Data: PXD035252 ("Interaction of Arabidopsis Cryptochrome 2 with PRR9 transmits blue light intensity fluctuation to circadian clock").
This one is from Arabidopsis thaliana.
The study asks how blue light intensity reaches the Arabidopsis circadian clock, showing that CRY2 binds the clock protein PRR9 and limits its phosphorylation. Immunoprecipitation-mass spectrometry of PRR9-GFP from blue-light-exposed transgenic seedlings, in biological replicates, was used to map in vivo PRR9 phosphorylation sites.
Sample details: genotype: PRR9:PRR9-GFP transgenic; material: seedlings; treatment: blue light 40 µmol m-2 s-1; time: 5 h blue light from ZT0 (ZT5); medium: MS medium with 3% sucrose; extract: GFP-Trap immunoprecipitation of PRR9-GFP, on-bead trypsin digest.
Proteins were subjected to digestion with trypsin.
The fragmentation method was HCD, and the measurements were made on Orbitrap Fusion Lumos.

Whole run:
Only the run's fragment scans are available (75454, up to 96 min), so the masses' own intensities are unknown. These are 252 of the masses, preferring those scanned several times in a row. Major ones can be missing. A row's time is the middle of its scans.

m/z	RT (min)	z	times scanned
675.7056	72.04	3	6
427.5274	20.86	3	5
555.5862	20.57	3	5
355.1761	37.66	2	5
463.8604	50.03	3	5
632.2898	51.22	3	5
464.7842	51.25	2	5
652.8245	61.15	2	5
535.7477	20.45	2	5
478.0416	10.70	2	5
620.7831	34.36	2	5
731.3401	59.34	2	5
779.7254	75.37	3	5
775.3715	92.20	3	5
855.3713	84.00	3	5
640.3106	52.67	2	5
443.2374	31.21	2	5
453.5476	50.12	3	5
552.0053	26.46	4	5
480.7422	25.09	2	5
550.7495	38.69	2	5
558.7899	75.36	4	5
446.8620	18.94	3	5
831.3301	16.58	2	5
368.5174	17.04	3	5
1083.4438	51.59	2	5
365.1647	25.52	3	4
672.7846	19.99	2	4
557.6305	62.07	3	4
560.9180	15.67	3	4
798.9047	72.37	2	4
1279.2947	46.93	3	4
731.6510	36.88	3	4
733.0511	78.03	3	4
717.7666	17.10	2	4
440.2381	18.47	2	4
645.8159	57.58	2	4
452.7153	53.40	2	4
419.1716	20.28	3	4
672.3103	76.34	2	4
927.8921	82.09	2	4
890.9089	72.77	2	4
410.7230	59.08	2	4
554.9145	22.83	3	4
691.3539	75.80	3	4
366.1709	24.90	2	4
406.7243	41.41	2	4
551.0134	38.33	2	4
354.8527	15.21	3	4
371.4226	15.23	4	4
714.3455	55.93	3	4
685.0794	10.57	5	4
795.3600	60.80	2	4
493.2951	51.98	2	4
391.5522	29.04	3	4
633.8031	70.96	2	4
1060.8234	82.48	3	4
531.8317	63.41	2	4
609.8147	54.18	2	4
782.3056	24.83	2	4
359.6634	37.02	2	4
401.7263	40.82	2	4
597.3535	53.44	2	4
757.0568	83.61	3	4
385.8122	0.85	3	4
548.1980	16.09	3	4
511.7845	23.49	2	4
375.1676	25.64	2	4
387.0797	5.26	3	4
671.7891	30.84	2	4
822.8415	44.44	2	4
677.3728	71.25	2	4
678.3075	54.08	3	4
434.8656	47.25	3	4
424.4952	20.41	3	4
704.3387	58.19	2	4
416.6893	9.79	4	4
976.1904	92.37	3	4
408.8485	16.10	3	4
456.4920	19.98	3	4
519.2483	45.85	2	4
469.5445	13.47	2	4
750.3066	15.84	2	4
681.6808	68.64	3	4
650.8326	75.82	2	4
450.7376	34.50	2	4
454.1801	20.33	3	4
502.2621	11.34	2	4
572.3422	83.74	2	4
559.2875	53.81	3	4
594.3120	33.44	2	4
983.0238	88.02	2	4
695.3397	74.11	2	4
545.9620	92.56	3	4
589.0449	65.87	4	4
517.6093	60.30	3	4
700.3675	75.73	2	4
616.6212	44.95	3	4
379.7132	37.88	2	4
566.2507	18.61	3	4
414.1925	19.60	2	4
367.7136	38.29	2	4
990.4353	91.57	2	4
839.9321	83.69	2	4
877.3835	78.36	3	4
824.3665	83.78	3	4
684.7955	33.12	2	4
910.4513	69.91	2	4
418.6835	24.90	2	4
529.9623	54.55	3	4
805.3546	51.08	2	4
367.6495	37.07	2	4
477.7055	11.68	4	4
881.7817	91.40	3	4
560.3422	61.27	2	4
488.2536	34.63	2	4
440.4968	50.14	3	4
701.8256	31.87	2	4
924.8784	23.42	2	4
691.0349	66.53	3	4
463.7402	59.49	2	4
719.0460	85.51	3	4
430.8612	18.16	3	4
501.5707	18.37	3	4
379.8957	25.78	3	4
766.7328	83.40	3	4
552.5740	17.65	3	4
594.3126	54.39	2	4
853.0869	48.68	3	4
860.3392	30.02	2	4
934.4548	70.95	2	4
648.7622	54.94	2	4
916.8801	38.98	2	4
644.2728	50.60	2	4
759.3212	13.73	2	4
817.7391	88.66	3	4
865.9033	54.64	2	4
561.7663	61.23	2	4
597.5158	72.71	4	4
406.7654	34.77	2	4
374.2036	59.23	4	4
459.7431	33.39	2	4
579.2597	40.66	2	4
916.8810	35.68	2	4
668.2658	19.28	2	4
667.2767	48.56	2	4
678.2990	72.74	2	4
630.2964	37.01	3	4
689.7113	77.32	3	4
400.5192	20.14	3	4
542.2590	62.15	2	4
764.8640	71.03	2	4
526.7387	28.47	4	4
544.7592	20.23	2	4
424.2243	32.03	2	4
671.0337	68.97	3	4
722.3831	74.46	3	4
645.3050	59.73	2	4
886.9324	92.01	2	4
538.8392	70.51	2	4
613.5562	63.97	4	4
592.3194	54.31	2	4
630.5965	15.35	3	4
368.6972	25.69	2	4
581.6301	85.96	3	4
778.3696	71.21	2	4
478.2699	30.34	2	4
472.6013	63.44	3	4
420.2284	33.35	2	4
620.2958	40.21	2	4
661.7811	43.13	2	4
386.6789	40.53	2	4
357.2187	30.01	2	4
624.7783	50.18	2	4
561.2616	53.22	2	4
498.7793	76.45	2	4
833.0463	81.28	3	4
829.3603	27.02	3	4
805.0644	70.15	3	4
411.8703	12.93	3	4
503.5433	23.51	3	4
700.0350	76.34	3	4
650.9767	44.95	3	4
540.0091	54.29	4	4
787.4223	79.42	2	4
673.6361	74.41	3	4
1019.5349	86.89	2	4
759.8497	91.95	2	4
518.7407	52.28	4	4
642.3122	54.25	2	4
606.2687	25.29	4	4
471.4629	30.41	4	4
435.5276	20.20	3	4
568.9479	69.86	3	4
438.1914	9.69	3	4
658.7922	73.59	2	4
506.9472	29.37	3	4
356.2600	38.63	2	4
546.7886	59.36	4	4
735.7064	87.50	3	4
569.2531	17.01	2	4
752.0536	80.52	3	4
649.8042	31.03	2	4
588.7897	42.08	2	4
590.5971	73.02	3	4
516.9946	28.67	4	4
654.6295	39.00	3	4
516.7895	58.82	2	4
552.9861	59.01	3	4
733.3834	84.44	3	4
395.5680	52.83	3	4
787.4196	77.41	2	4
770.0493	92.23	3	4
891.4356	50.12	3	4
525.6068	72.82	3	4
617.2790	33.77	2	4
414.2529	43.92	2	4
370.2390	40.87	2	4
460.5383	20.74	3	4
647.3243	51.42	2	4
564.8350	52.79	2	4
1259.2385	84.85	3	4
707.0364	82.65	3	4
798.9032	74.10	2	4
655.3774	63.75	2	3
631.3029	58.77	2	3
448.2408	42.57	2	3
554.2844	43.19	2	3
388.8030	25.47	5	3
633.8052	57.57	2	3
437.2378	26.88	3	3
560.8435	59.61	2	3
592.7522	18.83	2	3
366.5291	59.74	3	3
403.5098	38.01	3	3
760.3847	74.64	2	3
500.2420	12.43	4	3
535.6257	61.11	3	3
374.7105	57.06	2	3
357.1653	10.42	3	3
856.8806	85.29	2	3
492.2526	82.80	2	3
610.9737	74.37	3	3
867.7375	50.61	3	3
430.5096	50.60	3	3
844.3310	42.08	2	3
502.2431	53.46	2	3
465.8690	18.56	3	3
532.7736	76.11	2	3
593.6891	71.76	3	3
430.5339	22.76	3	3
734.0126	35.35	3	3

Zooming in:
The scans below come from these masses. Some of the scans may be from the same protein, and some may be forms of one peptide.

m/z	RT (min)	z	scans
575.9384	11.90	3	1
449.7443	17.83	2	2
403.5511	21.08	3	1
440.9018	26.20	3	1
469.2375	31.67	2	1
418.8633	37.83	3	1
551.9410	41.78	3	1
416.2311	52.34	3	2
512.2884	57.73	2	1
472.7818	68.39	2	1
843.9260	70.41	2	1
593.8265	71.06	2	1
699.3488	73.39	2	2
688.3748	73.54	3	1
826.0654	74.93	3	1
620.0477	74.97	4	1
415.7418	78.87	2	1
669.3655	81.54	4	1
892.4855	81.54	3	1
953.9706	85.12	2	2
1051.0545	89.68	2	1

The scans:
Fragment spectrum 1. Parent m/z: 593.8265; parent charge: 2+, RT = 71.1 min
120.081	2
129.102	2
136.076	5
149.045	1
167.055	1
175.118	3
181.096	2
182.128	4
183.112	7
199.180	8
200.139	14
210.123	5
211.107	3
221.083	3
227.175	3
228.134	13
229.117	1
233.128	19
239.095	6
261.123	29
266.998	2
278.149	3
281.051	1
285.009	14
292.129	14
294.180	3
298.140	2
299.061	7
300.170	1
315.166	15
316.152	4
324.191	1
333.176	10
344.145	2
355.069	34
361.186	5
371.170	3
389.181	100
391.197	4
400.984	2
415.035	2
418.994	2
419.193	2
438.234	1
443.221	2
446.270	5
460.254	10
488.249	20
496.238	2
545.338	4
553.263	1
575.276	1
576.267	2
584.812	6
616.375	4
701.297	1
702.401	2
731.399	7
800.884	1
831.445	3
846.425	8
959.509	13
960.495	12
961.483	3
Fragment matches: 175.118 (y1), 446.270 (y4), 545.338 (y5), 616.375 (y6), 731.399 (y7), 846.425 (y8), 959.509 (y9), 228.134 (b2), 210.123 (b2-H2O), 211.107 (b2-NH3), 324.191 (b3-NH3), 438.234 (b4-H2O), 553.263 (b5-H2O), 200.139 (a2), 584.812 (prec-H2O++)
Possible peptides:
  QVLDDAVSALR (very high)
From: Peroxisomal 2,4-dienoyl-CoA reductase [(3E)-enoyl-CoA-producing] (At3g12800, Q9LTV6)

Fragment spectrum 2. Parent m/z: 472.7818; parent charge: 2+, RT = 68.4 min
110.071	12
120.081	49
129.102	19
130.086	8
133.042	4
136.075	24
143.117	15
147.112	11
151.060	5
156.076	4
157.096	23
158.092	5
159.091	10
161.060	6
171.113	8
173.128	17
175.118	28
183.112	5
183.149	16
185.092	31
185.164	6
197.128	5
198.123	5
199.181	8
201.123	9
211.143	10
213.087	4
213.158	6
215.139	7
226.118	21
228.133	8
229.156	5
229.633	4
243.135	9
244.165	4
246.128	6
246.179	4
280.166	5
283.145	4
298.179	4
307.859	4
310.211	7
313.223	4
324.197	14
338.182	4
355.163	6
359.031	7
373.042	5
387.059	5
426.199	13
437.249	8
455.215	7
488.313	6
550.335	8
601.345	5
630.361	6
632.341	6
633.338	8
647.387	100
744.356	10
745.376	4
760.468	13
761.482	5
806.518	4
Fragment matches: 175.118 (y1), 338.182 (y2), 437.249 (y3), 550.335 (y4), 647.387 (y5), 324.197 (y5++), 760.468 (y6), 185.092 (b2), 298.179 (b3), 158.092 (y1-NH3), 630.361 (y5-NH3), 280.166 (b3-H2O), 157.096 (a2), 310.211 (int. PLV), 136.075 (immonium Y)
Possible peptides:
  SPLPLVYR (very high)
From: hypothetical protein (AT9943_LOCUS18664, A0A7G2F6T4)

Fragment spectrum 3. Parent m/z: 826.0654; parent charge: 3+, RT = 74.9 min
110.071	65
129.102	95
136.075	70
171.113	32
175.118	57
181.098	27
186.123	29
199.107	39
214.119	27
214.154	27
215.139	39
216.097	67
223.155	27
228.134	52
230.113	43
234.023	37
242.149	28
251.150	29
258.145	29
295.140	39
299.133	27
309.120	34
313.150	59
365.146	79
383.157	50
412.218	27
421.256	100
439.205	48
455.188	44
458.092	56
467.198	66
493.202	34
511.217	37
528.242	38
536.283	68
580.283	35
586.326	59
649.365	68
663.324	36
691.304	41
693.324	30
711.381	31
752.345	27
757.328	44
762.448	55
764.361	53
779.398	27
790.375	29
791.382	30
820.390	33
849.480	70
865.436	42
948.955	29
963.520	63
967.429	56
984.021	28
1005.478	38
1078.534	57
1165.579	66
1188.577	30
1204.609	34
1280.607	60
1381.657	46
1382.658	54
Fragment matches: 175.118 (y1), 421.256 (y3), 536.283 (y4), 649.365 (y5), 762.448 (y6), 849.480 (y7), 963.520 (y8), 1165.579 (y10), 1280.607 (y11), 1381.657 (y12), 948.955 (y17++), 216.097 (b2), 467.198 (b4), 580.283 (b5), 967.429 (b9), 757.328 (b14++), 663.324 (b6-H2O), 691.304 (b13-NH3++), 439.205 (a4), 820.390 (prec-NH3+++), 215.139 (int. LT), 223.155 (int. HL-CO), 251.150 (int. HL), 110.071 (immonium H), 1382.658 (y12 isotope)
Possible peptides:
  SQNHLTNGDKTDSDNSLIDVFR (very high)
From: hypothetical protein (AT9943_LOCUS18664, A0A7G2F6T4)

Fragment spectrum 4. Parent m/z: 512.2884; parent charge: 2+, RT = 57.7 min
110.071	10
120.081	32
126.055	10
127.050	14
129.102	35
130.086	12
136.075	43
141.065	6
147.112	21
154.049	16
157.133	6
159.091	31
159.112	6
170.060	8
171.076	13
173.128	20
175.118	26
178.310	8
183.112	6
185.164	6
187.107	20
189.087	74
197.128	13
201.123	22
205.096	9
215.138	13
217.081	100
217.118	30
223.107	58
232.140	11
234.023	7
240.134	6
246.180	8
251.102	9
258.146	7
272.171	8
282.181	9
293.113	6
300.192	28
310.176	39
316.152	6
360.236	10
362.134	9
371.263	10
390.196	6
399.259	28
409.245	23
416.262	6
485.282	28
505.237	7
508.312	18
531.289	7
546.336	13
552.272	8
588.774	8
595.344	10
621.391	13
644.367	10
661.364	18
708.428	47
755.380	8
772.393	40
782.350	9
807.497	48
Fragment matches: 147.112 (y1), 310.176 (y2), 409.245 (y3), 508.312 (y4), 621.391 (y5), 708.428 (y6), 807.497 (y7), 217.081 (b2), 316.152 (b3), 129.102 (y1-H2O), 130.086 (y1-NH3), 189.087 (a2), 282.181 (int. VSI-H2O), 300.192 (int. VSI), 399.259 (int. VSIV), 136.075 (immonium Y)
Possible peptides:
  SEVSIVVYK (very high)
From: hypothetical protein (AT9943_LOCUS18664, A0A7G2F6T4)

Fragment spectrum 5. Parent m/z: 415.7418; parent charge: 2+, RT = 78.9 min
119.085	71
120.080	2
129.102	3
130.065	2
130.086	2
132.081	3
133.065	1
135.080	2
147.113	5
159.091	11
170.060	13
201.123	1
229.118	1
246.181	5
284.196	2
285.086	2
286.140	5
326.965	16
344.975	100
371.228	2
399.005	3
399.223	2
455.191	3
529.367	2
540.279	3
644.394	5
Fragment matches: 147.113 (y1), 246.181 (y2), 529.367 (y5), 644.394 (y6), 129.102 (y1-H2O), 130.086 (y1-NH3), 159.091 (immonium W)
Possible peptides:
  WDLGIVK (high)
From: Probable sucrose-phosphatase 2 (SPP2, Q9SJ66)

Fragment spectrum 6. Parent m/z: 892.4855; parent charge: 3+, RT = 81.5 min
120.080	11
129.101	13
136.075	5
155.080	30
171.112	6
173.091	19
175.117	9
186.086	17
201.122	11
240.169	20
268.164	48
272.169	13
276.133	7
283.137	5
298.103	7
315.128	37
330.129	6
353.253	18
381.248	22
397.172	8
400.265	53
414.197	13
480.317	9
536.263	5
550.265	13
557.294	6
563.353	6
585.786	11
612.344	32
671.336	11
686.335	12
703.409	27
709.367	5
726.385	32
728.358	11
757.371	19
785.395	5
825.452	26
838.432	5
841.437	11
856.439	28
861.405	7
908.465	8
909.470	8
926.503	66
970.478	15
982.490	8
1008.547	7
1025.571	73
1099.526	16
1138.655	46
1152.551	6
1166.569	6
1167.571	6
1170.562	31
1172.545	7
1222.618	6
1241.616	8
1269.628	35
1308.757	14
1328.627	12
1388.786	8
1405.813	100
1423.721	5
Fragment matches: 175.117 (y1), 272.169 (y2), 400.265 (y3), 612.344 (y5), 726.385 (y6), 825.452 (y7), 926.503 (y8), 1025.571 (y9), 1138.655 (y10), 1308.757 (y12), 1405.813 (y13), 703.409 (y13++), 186.086 (b2), 315.128 (b3), 414.197 (b4), 671.336 (b6), 728.358 (b7), 841.437 (b8), 970.478 (b9), 1099.526 (b10), 550.265 (b10++), 1170.562 (b11), 585.786 (b11++), 1269.628 (b12), 709.367 (y6-NH3), 909.470 (y8-NH3), 1008.547 (y9-NH3), 1388.786 (y13-NH3), 298.103 (b3-NH3), 397.172 (b4-NH3), 1152.551 (b11-H2O), 155.080 (int. PG), 171.112 (int. GL), 201.122 (int. VT), 268.164 (int. AVP), 330.129 (int. EEA), 381.248 (int. PGII), 480.317 (int. PGIIV)
Possible peptides:
  ANEVKEGLEEAVPGIIVTVNPDKPR via the M+1 peak (very high)
From: Selenoprotein H (AXX17_At2g20090, A0A178VR88)

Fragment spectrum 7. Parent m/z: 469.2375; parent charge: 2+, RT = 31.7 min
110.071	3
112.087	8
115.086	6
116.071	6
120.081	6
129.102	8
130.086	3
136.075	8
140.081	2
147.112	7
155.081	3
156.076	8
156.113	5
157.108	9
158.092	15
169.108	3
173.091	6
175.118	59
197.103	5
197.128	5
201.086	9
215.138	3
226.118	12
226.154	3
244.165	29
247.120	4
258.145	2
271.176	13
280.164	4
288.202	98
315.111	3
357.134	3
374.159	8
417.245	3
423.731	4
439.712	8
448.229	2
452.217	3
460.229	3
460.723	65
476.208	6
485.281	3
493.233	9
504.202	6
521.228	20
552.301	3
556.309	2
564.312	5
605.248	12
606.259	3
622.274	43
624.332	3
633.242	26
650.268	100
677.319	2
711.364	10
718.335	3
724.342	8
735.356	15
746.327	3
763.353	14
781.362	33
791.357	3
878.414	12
Fragment matches: 175.118 (y1), 288.202 (y2), 417.245 (y3), 564.312 (y4), 724.342 (y5), 781.362 (y6), 374.159 (b3), 521.228 (b4), 650.268 (b5), 763.353 (b6), 157.108 (y1-H2O), 158.092 (y1-NH3), 271.176 (y2-NH3), 197.103 (b2-NH3), 357.134 (b3-NH3), 504.202 (b4-NH3), 633.242 (b5-NH3), 746.327 (b6-NH3), 493.233 (a4), 622.274 (a5), 735.356 (a6), 460.229 (prec-H2O++), 460.723 (prec-NH3++), 112.087 (immonium R-NH3), 120.081 (immonium F)
Possible peptides:
  RGC[Carbamidomethyl]FEIR (very high)
From: Selenoprotein H (AXX17_At2g20090, A0A178VR88)

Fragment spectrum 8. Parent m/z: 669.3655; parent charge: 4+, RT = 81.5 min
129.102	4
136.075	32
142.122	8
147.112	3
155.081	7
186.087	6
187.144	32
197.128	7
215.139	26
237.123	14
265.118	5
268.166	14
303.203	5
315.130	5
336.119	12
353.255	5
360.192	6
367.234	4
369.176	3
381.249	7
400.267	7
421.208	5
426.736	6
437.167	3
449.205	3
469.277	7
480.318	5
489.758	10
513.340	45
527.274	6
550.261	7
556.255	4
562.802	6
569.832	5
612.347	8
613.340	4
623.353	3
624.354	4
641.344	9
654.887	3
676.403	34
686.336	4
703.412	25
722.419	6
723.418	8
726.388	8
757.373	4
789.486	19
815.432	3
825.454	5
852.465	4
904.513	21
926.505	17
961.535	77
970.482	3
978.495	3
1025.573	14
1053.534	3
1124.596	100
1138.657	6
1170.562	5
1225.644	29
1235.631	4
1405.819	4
Fragment matches: 400.267 (y3), 612.347 (y5), 726.388 (y6), 825.454 (y7), 926.505 (y8), 1025.573 (y9), 1138.657 (y10), 569.832 (y10++), 654.887 (y12++), 1405.819 (y13), 703.412 (y13++), 469.277 (y13+++), 186.087 (b2), 315.130 (b3), 970.482 (b9), 550.261 (b10++), 1170.562 (b11)
Possible peptides:
  ANEVKEGLEEAVPGIIVTVNPDKPR (very high)
From: Selenoprotein H (AXX17_At2g20090, A0A178VR88)
Apparently also in the isolation window: ITYGDIYPLGVK/2 at m/z 669.87, with 147.112 (y1), 215.139 (b2), 303.203 (y3), 513.340 (y5), 676.403 (y6), 789.486 (y7), 904.513 (y8), 961.535 (y9), 1124.596 (y10), 1225.644 (y11)

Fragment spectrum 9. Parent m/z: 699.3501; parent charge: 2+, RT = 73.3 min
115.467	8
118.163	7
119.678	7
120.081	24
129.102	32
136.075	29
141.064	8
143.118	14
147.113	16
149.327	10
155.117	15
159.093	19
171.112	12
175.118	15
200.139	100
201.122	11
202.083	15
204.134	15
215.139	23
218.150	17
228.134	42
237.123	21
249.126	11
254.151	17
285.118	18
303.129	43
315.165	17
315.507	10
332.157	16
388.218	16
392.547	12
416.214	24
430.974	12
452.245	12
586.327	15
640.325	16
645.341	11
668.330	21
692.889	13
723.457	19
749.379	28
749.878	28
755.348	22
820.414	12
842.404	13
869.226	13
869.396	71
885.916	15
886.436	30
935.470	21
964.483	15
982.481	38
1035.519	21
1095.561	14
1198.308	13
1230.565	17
Fragment matches: 147.113 (y1), 218.150 (y2), 668.330 (y6), 755.348 (y7), 869.396 (y8), 982.481 (y9), 1095.561 (y10), 303.129 (b3), 416.214 (b4), 129.102 (y1-H2O), 200.139 (y2-H2O), 201.122 (y2-NH3), 315.165 (y3-H2O), 964.483 (y9-H2O), 285.118 (b3-H2O), 388.218 (a4), 120.081 (immonium F)
Possible peptides:
  TSNLINSFTSDAK (very high)
From: UPF0496 protein At3g28290 (At3g28290, P0DI78)

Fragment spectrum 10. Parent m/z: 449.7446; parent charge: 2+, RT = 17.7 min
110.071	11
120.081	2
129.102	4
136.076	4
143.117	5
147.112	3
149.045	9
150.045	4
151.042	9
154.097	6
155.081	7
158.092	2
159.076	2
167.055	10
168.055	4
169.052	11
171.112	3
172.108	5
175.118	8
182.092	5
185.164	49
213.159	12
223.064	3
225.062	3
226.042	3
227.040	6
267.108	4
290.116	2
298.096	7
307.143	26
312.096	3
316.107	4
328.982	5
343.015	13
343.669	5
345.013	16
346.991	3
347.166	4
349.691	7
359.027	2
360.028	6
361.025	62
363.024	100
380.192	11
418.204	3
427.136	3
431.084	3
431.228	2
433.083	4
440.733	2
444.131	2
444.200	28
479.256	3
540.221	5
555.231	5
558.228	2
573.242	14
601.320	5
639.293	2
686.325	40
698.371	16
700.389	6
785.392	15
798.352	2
Fragment matches: 147.112 (y1), 307.143 (y2), 444.200 (y3), 573.242 (y4), 686.325 (y5), 343.669 (y5++), 785.392 (y6), 213.159 (b2), 129.102 (y1-H2O), 290.116 (y2-NH3), 555.231 (y4-H2O), 185.164 (a2), 440.733 (prec-H2O++), 380.192 (int. IEH), 427.136 (int. EHC[Carbamidomethyl]), 479.256 (int. VIEH), 540.221 (int. IEHC[Carbamidomethyl]), 110.071 (immonium H)
Possible peptides:
  IVIEHC[Carbamidomethyl]K (very high)
From: Selenoprotein H (AXX17_At2g20090, A0A178VR88)

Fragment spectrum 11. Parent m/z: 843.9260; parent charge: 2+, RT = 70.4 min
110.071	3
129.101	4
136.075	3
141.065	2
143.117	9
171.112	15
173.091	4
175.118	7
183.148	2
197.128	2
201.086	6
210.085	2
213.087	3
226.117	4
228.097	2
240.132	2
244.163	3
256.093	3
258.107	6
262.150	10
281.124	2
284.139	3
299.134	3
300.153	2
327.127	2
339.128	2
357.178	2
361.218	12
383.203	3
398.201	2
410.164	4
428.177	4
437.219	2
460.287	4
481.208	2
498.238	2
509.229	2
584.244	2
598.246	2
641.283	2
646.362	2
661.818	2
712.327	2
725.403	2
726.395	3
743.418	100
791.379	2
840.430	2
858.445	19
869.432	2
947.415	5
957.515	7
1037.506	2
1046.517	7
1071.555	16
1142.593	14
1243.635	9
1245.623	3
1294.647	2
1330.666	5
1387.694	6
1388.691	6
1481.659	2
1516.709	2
Fragment matches: 175.118 (y1), 262.150 (y2), 361.218 (y3), 460.287 (y4), 646.362 (y5), 743.418 (y6), 858.445 (y7), 957.515 (y8), 1071.555 (y9), 1142.593 (y10), 1243.635 (y11), 1330.666 (y12), 1387.694 (y13), 171.112 (b2), 300.153 (b3), 357.178 (b4), 725.403 (y6-H2O), 726.395 (y6-NH3), 840.430 (y7-H2O), 712.327 (b8-H2O), 143.117 (a2), 173.091 (int. TA), 201.086 (int. AE), 213.087 (int. DP), 258.107 (int. AEG), 284.139 (int. PW), 383.203 (int. PWV), 1388.691 (y13 isotope)
Possible peptides:
  VAEGSTANVDPWVVSR (very high)
From: hypothetical protein (AT9943_LOCUS18664, A0A7G2F6T4)

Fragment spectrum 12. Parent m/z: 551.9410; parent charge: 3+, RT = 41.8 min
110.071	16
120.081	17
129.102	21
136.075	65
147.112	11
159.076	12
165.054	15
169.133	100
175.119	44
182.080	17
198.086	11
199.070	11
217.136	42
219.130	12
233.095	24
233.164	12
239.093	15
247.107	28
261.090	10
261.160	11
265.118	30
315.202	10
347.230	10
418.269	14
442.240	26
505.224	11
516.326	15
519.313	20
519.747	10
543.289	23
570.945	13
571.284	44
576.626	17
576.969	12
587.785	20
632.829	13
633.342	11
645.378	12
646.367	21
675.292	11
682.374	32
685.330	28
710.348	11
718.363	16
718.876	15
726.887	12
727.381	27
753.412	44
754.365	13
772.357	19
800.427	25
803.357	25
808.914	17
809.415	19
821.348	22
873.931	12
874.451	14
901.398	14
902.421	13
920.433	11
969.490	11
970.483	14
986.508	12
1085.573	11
Fragment matches: 147.112 (y1), 347.230 (y3), 418.269 (y4), 519.313 (y5), 682.374 (y6), 753.412 (y7), 969.490 (y9), 442.240 (b4), 571.284 (b5), 685.330 (b6), 772.357 (b7), 901.398 (b8), 754.365 (b14++), 129.102 (y1-H2O), 543.289 (a5), 136.075 (immonium Y)
Possible peptides:
  RGEVENSEAYTASLK (very high)
From: Probable sucrose-phosphatase 2 (SPP2, Q9SJ66)

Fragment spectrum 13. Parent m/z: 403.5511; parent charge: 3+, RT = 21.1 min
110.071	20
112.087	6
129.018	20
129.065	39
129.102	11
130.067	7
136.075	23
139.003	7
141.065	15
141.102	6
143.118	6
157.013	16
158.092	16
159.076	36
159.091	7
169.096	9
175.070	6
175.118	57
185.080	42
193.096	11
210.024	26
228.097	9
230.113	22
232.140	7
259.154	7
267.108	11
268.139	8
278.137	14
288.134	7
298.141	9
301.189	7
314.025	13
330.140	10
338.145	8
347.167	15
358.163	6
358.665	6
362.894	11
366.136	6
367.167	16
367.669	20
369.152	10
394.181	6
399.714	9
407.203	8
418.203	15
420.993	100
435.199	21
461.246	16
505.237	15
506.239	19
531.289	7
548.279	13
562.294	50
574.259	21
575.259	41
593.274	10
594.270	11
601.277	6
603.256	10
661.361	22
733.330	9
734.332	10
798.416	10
Fragment matches: 175.118 (y1), 461.246 (y4), 562.294 (y5), 661.361 (y6), 798.416 (y7), 399.714 (y7++), 548.279 (b5), 158.092 (y1-NH3), 298.141 (int. PAE), 338.145 (int. AEH), 435.199 (int. PAEH), 110.071 (immonium H), 112.087 (immonium R-NH3)
Possible peptides:
  IPAEHVTATNR (very high)
From: hypothetical protein (AT9943_LOCUS18664, A0A7G2F6T4)

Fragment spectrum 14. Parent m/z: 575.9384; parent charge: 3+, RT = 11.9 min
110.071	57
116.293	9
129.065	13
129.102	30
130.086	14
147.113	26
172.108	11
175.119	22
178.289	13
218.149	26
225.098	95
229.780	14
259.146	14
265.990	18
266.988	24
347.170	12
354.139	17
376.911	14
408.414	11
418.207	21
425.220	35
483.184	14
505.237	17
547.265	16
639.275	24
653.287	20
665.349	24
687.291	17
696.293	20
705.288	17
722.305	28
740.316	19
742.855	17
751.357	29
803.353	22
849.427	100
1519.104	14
Fragment matches: 147.113 (y1), 218.149 (y2), 665.349 (y7), 849.427 (y9), 425.220 (y9++), 751.357 (y15++), 225.098 (b2), 354.139 (b3), 483.184 (b4), 639.275 (b6), 740.316 (b7), 705.288 (b14++), 129.102 (y1-H2O), 130.086 (y1-NH3), 742.855 (y15-NH3++), 722.305 (b7-H2O), 696.293 (b14-H2O++), 110.071 (immonium H)
Possible peptides:
  SHEEGVTHPSSSSSVAK (very high)
From: hypothetical protein (AT9943_LOCUS18664, A0A7G2F6T4)

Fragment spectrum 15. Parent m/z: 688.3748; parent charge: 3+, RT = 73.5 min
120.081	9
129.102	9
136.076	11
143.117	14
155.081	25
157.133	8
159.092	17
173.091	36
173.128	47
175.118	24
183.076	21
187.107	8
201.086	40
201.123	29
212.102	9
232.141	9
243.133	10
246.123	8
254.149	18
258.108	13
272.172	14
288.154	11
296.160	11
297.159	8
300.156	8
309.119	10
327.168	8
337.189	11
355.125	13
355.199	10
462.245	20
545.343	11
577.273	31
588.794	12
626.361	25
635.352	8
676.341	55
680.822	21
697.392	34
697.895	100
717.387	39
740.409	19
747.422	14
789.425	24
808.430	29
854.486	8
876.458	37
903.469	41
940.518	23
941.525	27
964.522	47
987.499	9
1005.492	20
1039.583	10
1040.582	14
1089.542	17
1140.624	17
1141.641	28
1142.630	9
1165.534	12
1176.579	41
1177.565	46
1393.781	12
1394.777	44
Fragment matches: 175.118 (y1), 272.172 (y2), 626.361 (y5), 740.409 (y6), 940.518 (y8), 1039.583 (y9), 1140.624 (y10), 1393.781 (y13), 697.392 (y13++), 201.086 (b2), 462.245 (y8-NH3++), 183.076 (b2-H2O), 296.160 (b3-H2O), 173.091 (a2), 254.149 (int. VPG), 258.108 (int. EGA), 288.154 (int. TVS), 300.156 (int. LEG), 355.199 (int. PEK), 941.525 (y8 isotope)
Possible peptides:
  EALEGAVPGVTVSLNPEKPR (high)
From: a variant or close relative of Selenoprotein H (AXX17_At2g20090, A0A178VR88)

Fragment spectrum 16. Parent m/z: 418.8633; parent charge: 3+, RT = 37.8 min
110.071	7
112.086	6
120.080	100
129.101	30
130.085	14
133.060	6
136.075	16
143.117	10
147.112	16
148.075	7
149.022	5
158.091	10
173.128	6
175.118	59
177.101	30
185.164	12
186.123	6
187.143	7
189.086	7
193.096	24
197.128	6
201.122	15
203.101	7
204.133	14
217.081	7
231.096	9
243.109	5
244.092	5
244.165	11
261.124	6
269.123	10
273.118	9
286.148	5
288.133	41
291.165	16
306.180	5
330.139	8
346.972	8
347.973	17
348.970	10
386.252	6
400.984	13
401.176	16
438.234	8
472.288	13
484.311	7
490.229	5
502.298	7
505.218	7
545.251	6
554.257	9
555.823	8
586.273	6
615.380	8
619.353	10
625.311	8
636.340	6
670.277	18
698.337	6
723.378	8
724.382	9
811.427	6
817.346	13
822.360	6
Fragment matches: 147.112 (y1), 204.133 (y2), 291.165 (y3), 438.234 (y4), 822.360 (y8), 554.257 (y10++), 817.346 (b7), 129.101 (y1-H2O), 130.085 (y1-NH3), 186.123 (y2-H2O), 545.251 (y10-H2O++), 112.086 (immonium R-NH3), 120.080 (immonium F)
Possible peptides:
  FERPGDDFSGK (very high)
From: hypothetical protein (AT9943_LOCUS18664, A0A7G2F6T4)

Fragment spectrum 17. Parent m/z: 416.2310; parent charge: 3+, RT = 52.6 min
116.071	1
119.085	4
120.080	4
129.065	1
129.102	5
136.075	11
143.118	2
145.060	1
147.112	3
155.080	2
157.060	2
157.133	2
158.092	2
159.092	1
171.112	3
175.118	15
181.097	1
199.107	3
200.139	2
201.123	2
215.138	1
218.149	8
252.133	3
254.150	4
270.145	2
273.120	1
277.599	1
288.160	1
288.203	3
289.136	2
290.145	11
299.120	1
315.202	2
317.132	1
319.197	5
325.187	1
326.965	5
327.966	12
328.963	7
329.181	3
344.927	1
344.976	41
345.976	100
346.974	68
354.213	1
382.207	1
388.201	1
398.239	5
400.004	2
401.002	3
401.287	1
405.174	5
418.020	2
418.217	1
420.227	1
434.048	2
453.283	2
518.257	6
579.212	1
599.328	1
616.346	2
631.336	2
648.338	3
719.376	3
Fragment matches: 175.118 (y1), 290.145 (y2), 405.174 (y3), 518.257 (y4), 631.336 (y5), 200.139 (b2), 354.213 (b4), 453.283 (b5), 616.346 (b6), 158.092 (y1-NH3), 273.120 (y2-NH3), 136.075 (immonium Y)
Possible peptides:
  KAPGVYIIDDR (very high)
From: aspartate-semialdehyde dehydrogenase (AT9943_LOCUS1275, A0A7G2DQT5)

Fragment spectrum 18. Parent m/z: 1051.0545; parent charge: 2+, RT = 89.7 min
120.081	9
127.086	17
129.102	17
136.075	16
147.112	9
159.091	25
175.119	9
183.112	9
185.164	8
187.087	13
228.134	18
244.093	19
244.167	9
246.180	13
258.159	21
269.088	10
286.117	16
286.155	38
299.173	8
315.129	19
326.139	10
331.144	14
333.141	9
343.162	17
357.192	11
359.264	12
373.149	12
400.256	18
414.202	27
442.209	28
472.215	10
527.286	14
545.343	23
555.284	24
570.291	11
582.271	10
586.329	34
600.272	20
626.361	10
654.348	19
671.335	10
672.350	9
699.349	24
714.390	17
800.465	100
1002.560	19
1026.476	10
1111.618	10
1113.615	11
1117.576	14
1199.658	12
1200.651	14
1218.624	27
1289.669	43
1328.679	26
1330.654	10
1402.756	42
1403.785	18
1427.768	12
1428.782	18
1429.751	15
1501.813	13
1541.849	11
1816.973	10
Fragment matches: 147.112 (y1), 246.180 (y2), 359.264 (y3), 545.343 (y4), 800.465 (y7), 1002.560 (y9), 1117.576 (y10), 1218.624 (y11), 1289.669 (y12), 1402.756 (y13), 1501.813 (y14), 286.155 (b2), 357.192 (b3), 472.215 (b4), 600.272 (b5), 699.349 (b6), 129.102 (y1-H2O), 582.271 (b5-H2O), 258.159 (a2), 228.134 (int. QV), 244.093 (int. DQ), 315.129 (int. ADQ), 343.162 (int. DQV), 373.149 (int. WAD), 442.209 (int. PGTW), 159.091 (immonium W)
Possible peptides:
  VWADQVLATDTTPGTWIVK (very high)
From: Probable sucrose-phosphatase 2 (SPP2, Q9SJ66)

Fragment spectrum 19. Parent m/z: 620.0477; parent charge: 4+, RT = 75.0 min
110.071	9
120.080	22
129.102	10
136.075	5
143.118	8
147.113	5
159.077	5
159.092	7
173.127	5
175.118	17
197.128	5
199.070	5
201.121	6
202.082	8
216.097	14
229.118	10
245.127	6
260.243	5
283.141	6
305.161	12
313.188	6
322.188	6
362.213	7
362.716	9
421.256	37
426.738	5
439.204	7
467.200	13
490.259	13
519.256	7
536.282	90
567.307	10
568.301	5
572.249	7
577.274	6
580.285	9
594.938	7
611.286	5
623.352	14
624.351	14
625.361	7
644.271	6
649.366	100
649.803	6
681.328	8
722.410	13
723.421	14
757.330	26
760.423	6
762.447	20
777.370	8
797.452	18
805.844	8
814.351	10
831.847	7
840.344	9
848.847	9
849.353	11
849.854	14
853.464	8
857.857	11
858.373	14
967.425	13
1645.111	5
Fragment matches: 175.118 (y1), 322.188 (y2), 421.256 (y3), 536.282 (y4), 649.366 (y5), 762.447 (y6), 216.097 (b2), 467.200 (b4), 580.285 (b5), 681.328 (b6), 967.425 (b9), 757.330 (b14++), 814.351 (b15++), 857.857 (b16++), 572.249 (b16+++), 305.161 (y2-NH3), 519.256 (y4-NH3), 199.070 (b2-NH3), 777.370 (b7-H2O), 805.844 (b15-NH3++), 849.353 (b16-NH3++), 439.204 (a4), 173.127 (int. SL-CO), 201.121 (int. SL), 202.082 (int. NS), 229.118 (int. ID), 110.071 (immonium H), 120.080 (immonium F), 849.854 (b16-NH3++ isotope)
Possible peptides:
  SQNHLTNGDKTDSDNSLIDVFR via the M+1 peak (very high)
From: hypothetical protein (AT9943_LOCUS18664, A0A7G2F6T4)

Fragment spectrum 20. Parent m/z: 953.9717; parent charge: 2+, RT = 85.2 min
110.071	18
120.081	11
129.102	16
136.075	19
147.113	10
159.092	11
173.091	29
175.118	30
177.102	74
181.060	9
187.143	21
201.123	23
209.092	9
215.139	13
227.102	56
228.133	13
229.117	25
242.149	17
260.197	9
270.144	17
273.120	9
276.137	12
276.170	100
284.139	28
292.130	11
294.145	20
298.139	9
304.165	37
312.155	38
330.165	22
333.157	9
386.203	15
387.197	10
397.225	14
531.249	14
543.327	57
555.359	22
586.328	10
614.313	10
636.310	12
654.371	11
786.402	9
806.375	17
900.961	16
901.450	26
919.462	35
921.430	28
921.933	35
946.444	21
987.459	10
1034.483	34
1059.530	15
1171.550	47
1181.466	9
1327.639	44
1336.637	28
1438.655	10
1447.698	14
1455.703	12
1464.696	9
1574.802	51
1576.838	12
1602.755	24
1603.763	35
Fragment matches: 147.113 (y1), 260.197 (y2), 543.327 (y4), 786.402 (y6), 946.444 (y7), 1059.530 (y8), 1336.637 (y10), 1464.696 (y11), 229.117 (b2), 330.165 (b3), 129.102 (y1-H2O), 312.155 (b3-H2O), 201.123 (a2), 397.225 (int. PWI), 136.075 (immonium Y), 159.092 (immonium W)
Possible peptides:
  EVTIQYNLC[Carbamidomethyl]NEPWIK (very high)
From: hypothetical protein (AT9943_LOCUS18664, A0A7G2F6T4)

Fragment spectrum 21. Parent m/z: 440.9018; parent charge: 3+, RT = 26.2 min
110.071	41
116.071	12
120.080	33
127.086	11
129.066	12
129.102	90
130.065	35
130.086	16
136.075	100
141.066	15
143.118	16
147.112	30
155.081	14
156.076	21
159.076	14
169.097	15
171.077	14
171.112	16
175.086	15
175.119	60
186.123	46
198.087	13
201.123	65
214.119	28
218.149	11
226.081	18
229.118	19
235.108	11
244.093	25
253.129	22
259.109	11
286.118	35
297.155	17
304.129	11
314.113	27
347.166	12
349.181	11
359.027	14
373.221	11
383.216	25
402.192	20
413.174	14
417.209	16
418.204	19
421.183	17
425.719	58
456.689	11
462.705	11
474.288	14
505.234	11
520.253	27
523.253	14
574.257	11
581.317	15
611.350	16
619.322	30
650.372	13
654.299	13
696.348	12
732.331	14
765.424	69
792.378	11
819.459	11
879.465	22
Fragment matches: 147.112 (y1), 474.288 (y4), 611.350 (y5), 765.424 (y7), 383.216 (y7++), 879.465 (y8), 229.118 (b2), 129.102 (y1-H2O), 130.086 (y1-NH3), 201.123 (a2), 421.183 (int. PGHE), 520.253 (int. PGHEV), 619.322 (int. PGHEVV), 110.071 (immonium H)
Possible peptides:
  VENVNPGHEVVK (very high)
From: Probable sucrose-phosphatase 2 (SPP2, Q9SJ66)

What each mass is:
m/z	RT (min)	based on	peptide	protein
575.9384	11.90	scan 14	SHEEGVTHPSSSSSVAK	hypothetical protein (A0A7G2F6T4)
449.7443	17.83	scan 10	IVIEHC[Carbamidomethyl]K	Selenoprotein H (A0A178VR88)
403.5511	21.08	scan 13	IPAEHVTATNR	hypothetical protein (A0A7G2F6T4)
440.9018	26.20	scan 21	VENVNPGHEVVK	SPP2
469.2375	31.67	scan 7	RGC[Carbamidomethyl]FEIR	Selenoprotein H (A0A178VR88)
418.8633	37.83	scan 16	FERPGDDFSGK	hypothetical protein (A0A7G2F6T4)
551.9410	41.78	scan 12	RGEVENSEAYTASLK	SPP2
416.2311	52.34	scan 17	KAPGVYIIDDR	aspartate-semialdehyde dehydrogenase (A0A7G2DQT5)
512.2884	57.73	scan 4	SEVSIVVYK	hypothetical protein (A0A7G2F6T4)
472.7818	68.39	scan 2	SPLPLVYR	hypothetical protein (A0A7G2F6T4)
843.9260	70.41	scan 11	VAEGSTANVDPWVVSR	hypothetical protein (A0A7G2F6T4)
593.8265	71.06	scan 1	QVLDDAVSALR	At3g12800
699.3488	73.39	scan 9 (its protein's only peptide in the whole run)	TSNLINSFTSDAK	At3g28290 (rests on one peptide)
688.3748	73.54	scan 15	EALEGAVPGVTVSLNPEKPR	a variant or close relative of Selenoprotein H (A0A178VR88)
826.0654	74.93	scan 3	SQNHLTNGDKTDSDNSLIDVFR	hypothetical protein (A0A7G2F6T4)
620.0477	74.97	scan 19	SQNHLTNGDKTDSDNSLIDVFR via the M+1 peak	hypothetical protein (A0A7G2F6T4)
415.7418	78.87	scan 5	WDLGIVK	SPP2
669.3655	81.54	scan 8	ANEVKEGLEEAVPGIIVTVNPDKPR	Selenoprotein H (A0A178VR88)
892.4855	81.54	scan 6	ANEVKEGLEEAVPGIIVTVNPDKPR via the M+1 peak	Selenoprotein H (A0A178VR88)
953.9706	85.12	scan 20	EVTIQYNLC[Carbamidomethyl]NEPWIK	hypothetical protein (A0A7G2F6T4)
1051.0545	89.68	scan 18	VWADQVLATDTTPGTWIVK	SPP2

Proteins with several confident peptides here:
- Scans 2, 3, 4, 11, 13, 14, 16, 19 and 20: 8 peptides of hypothetical protein (AT9943_LOCUS18664, A0A7G2F6T4). These scans cover residues 8-24, 119-126, 236-246, 296-311, 561-569, 606-616, 751-765 and 835-856 of its 966 residues.
- Scans 5, 12, 18 and 21: 4 peptides of Probable sucrose-phosphatase 2 (SPP2, Q9SJ66). These scans cover residues 102-108, 278-289, 299-313 and 353-371 of its 422 residues.
- Scans 6, 7, 8, 10 and 15: 4 peptides of Selenoprotein H (AXX17_At2g20090, A0A178VR88) or of its close relatives.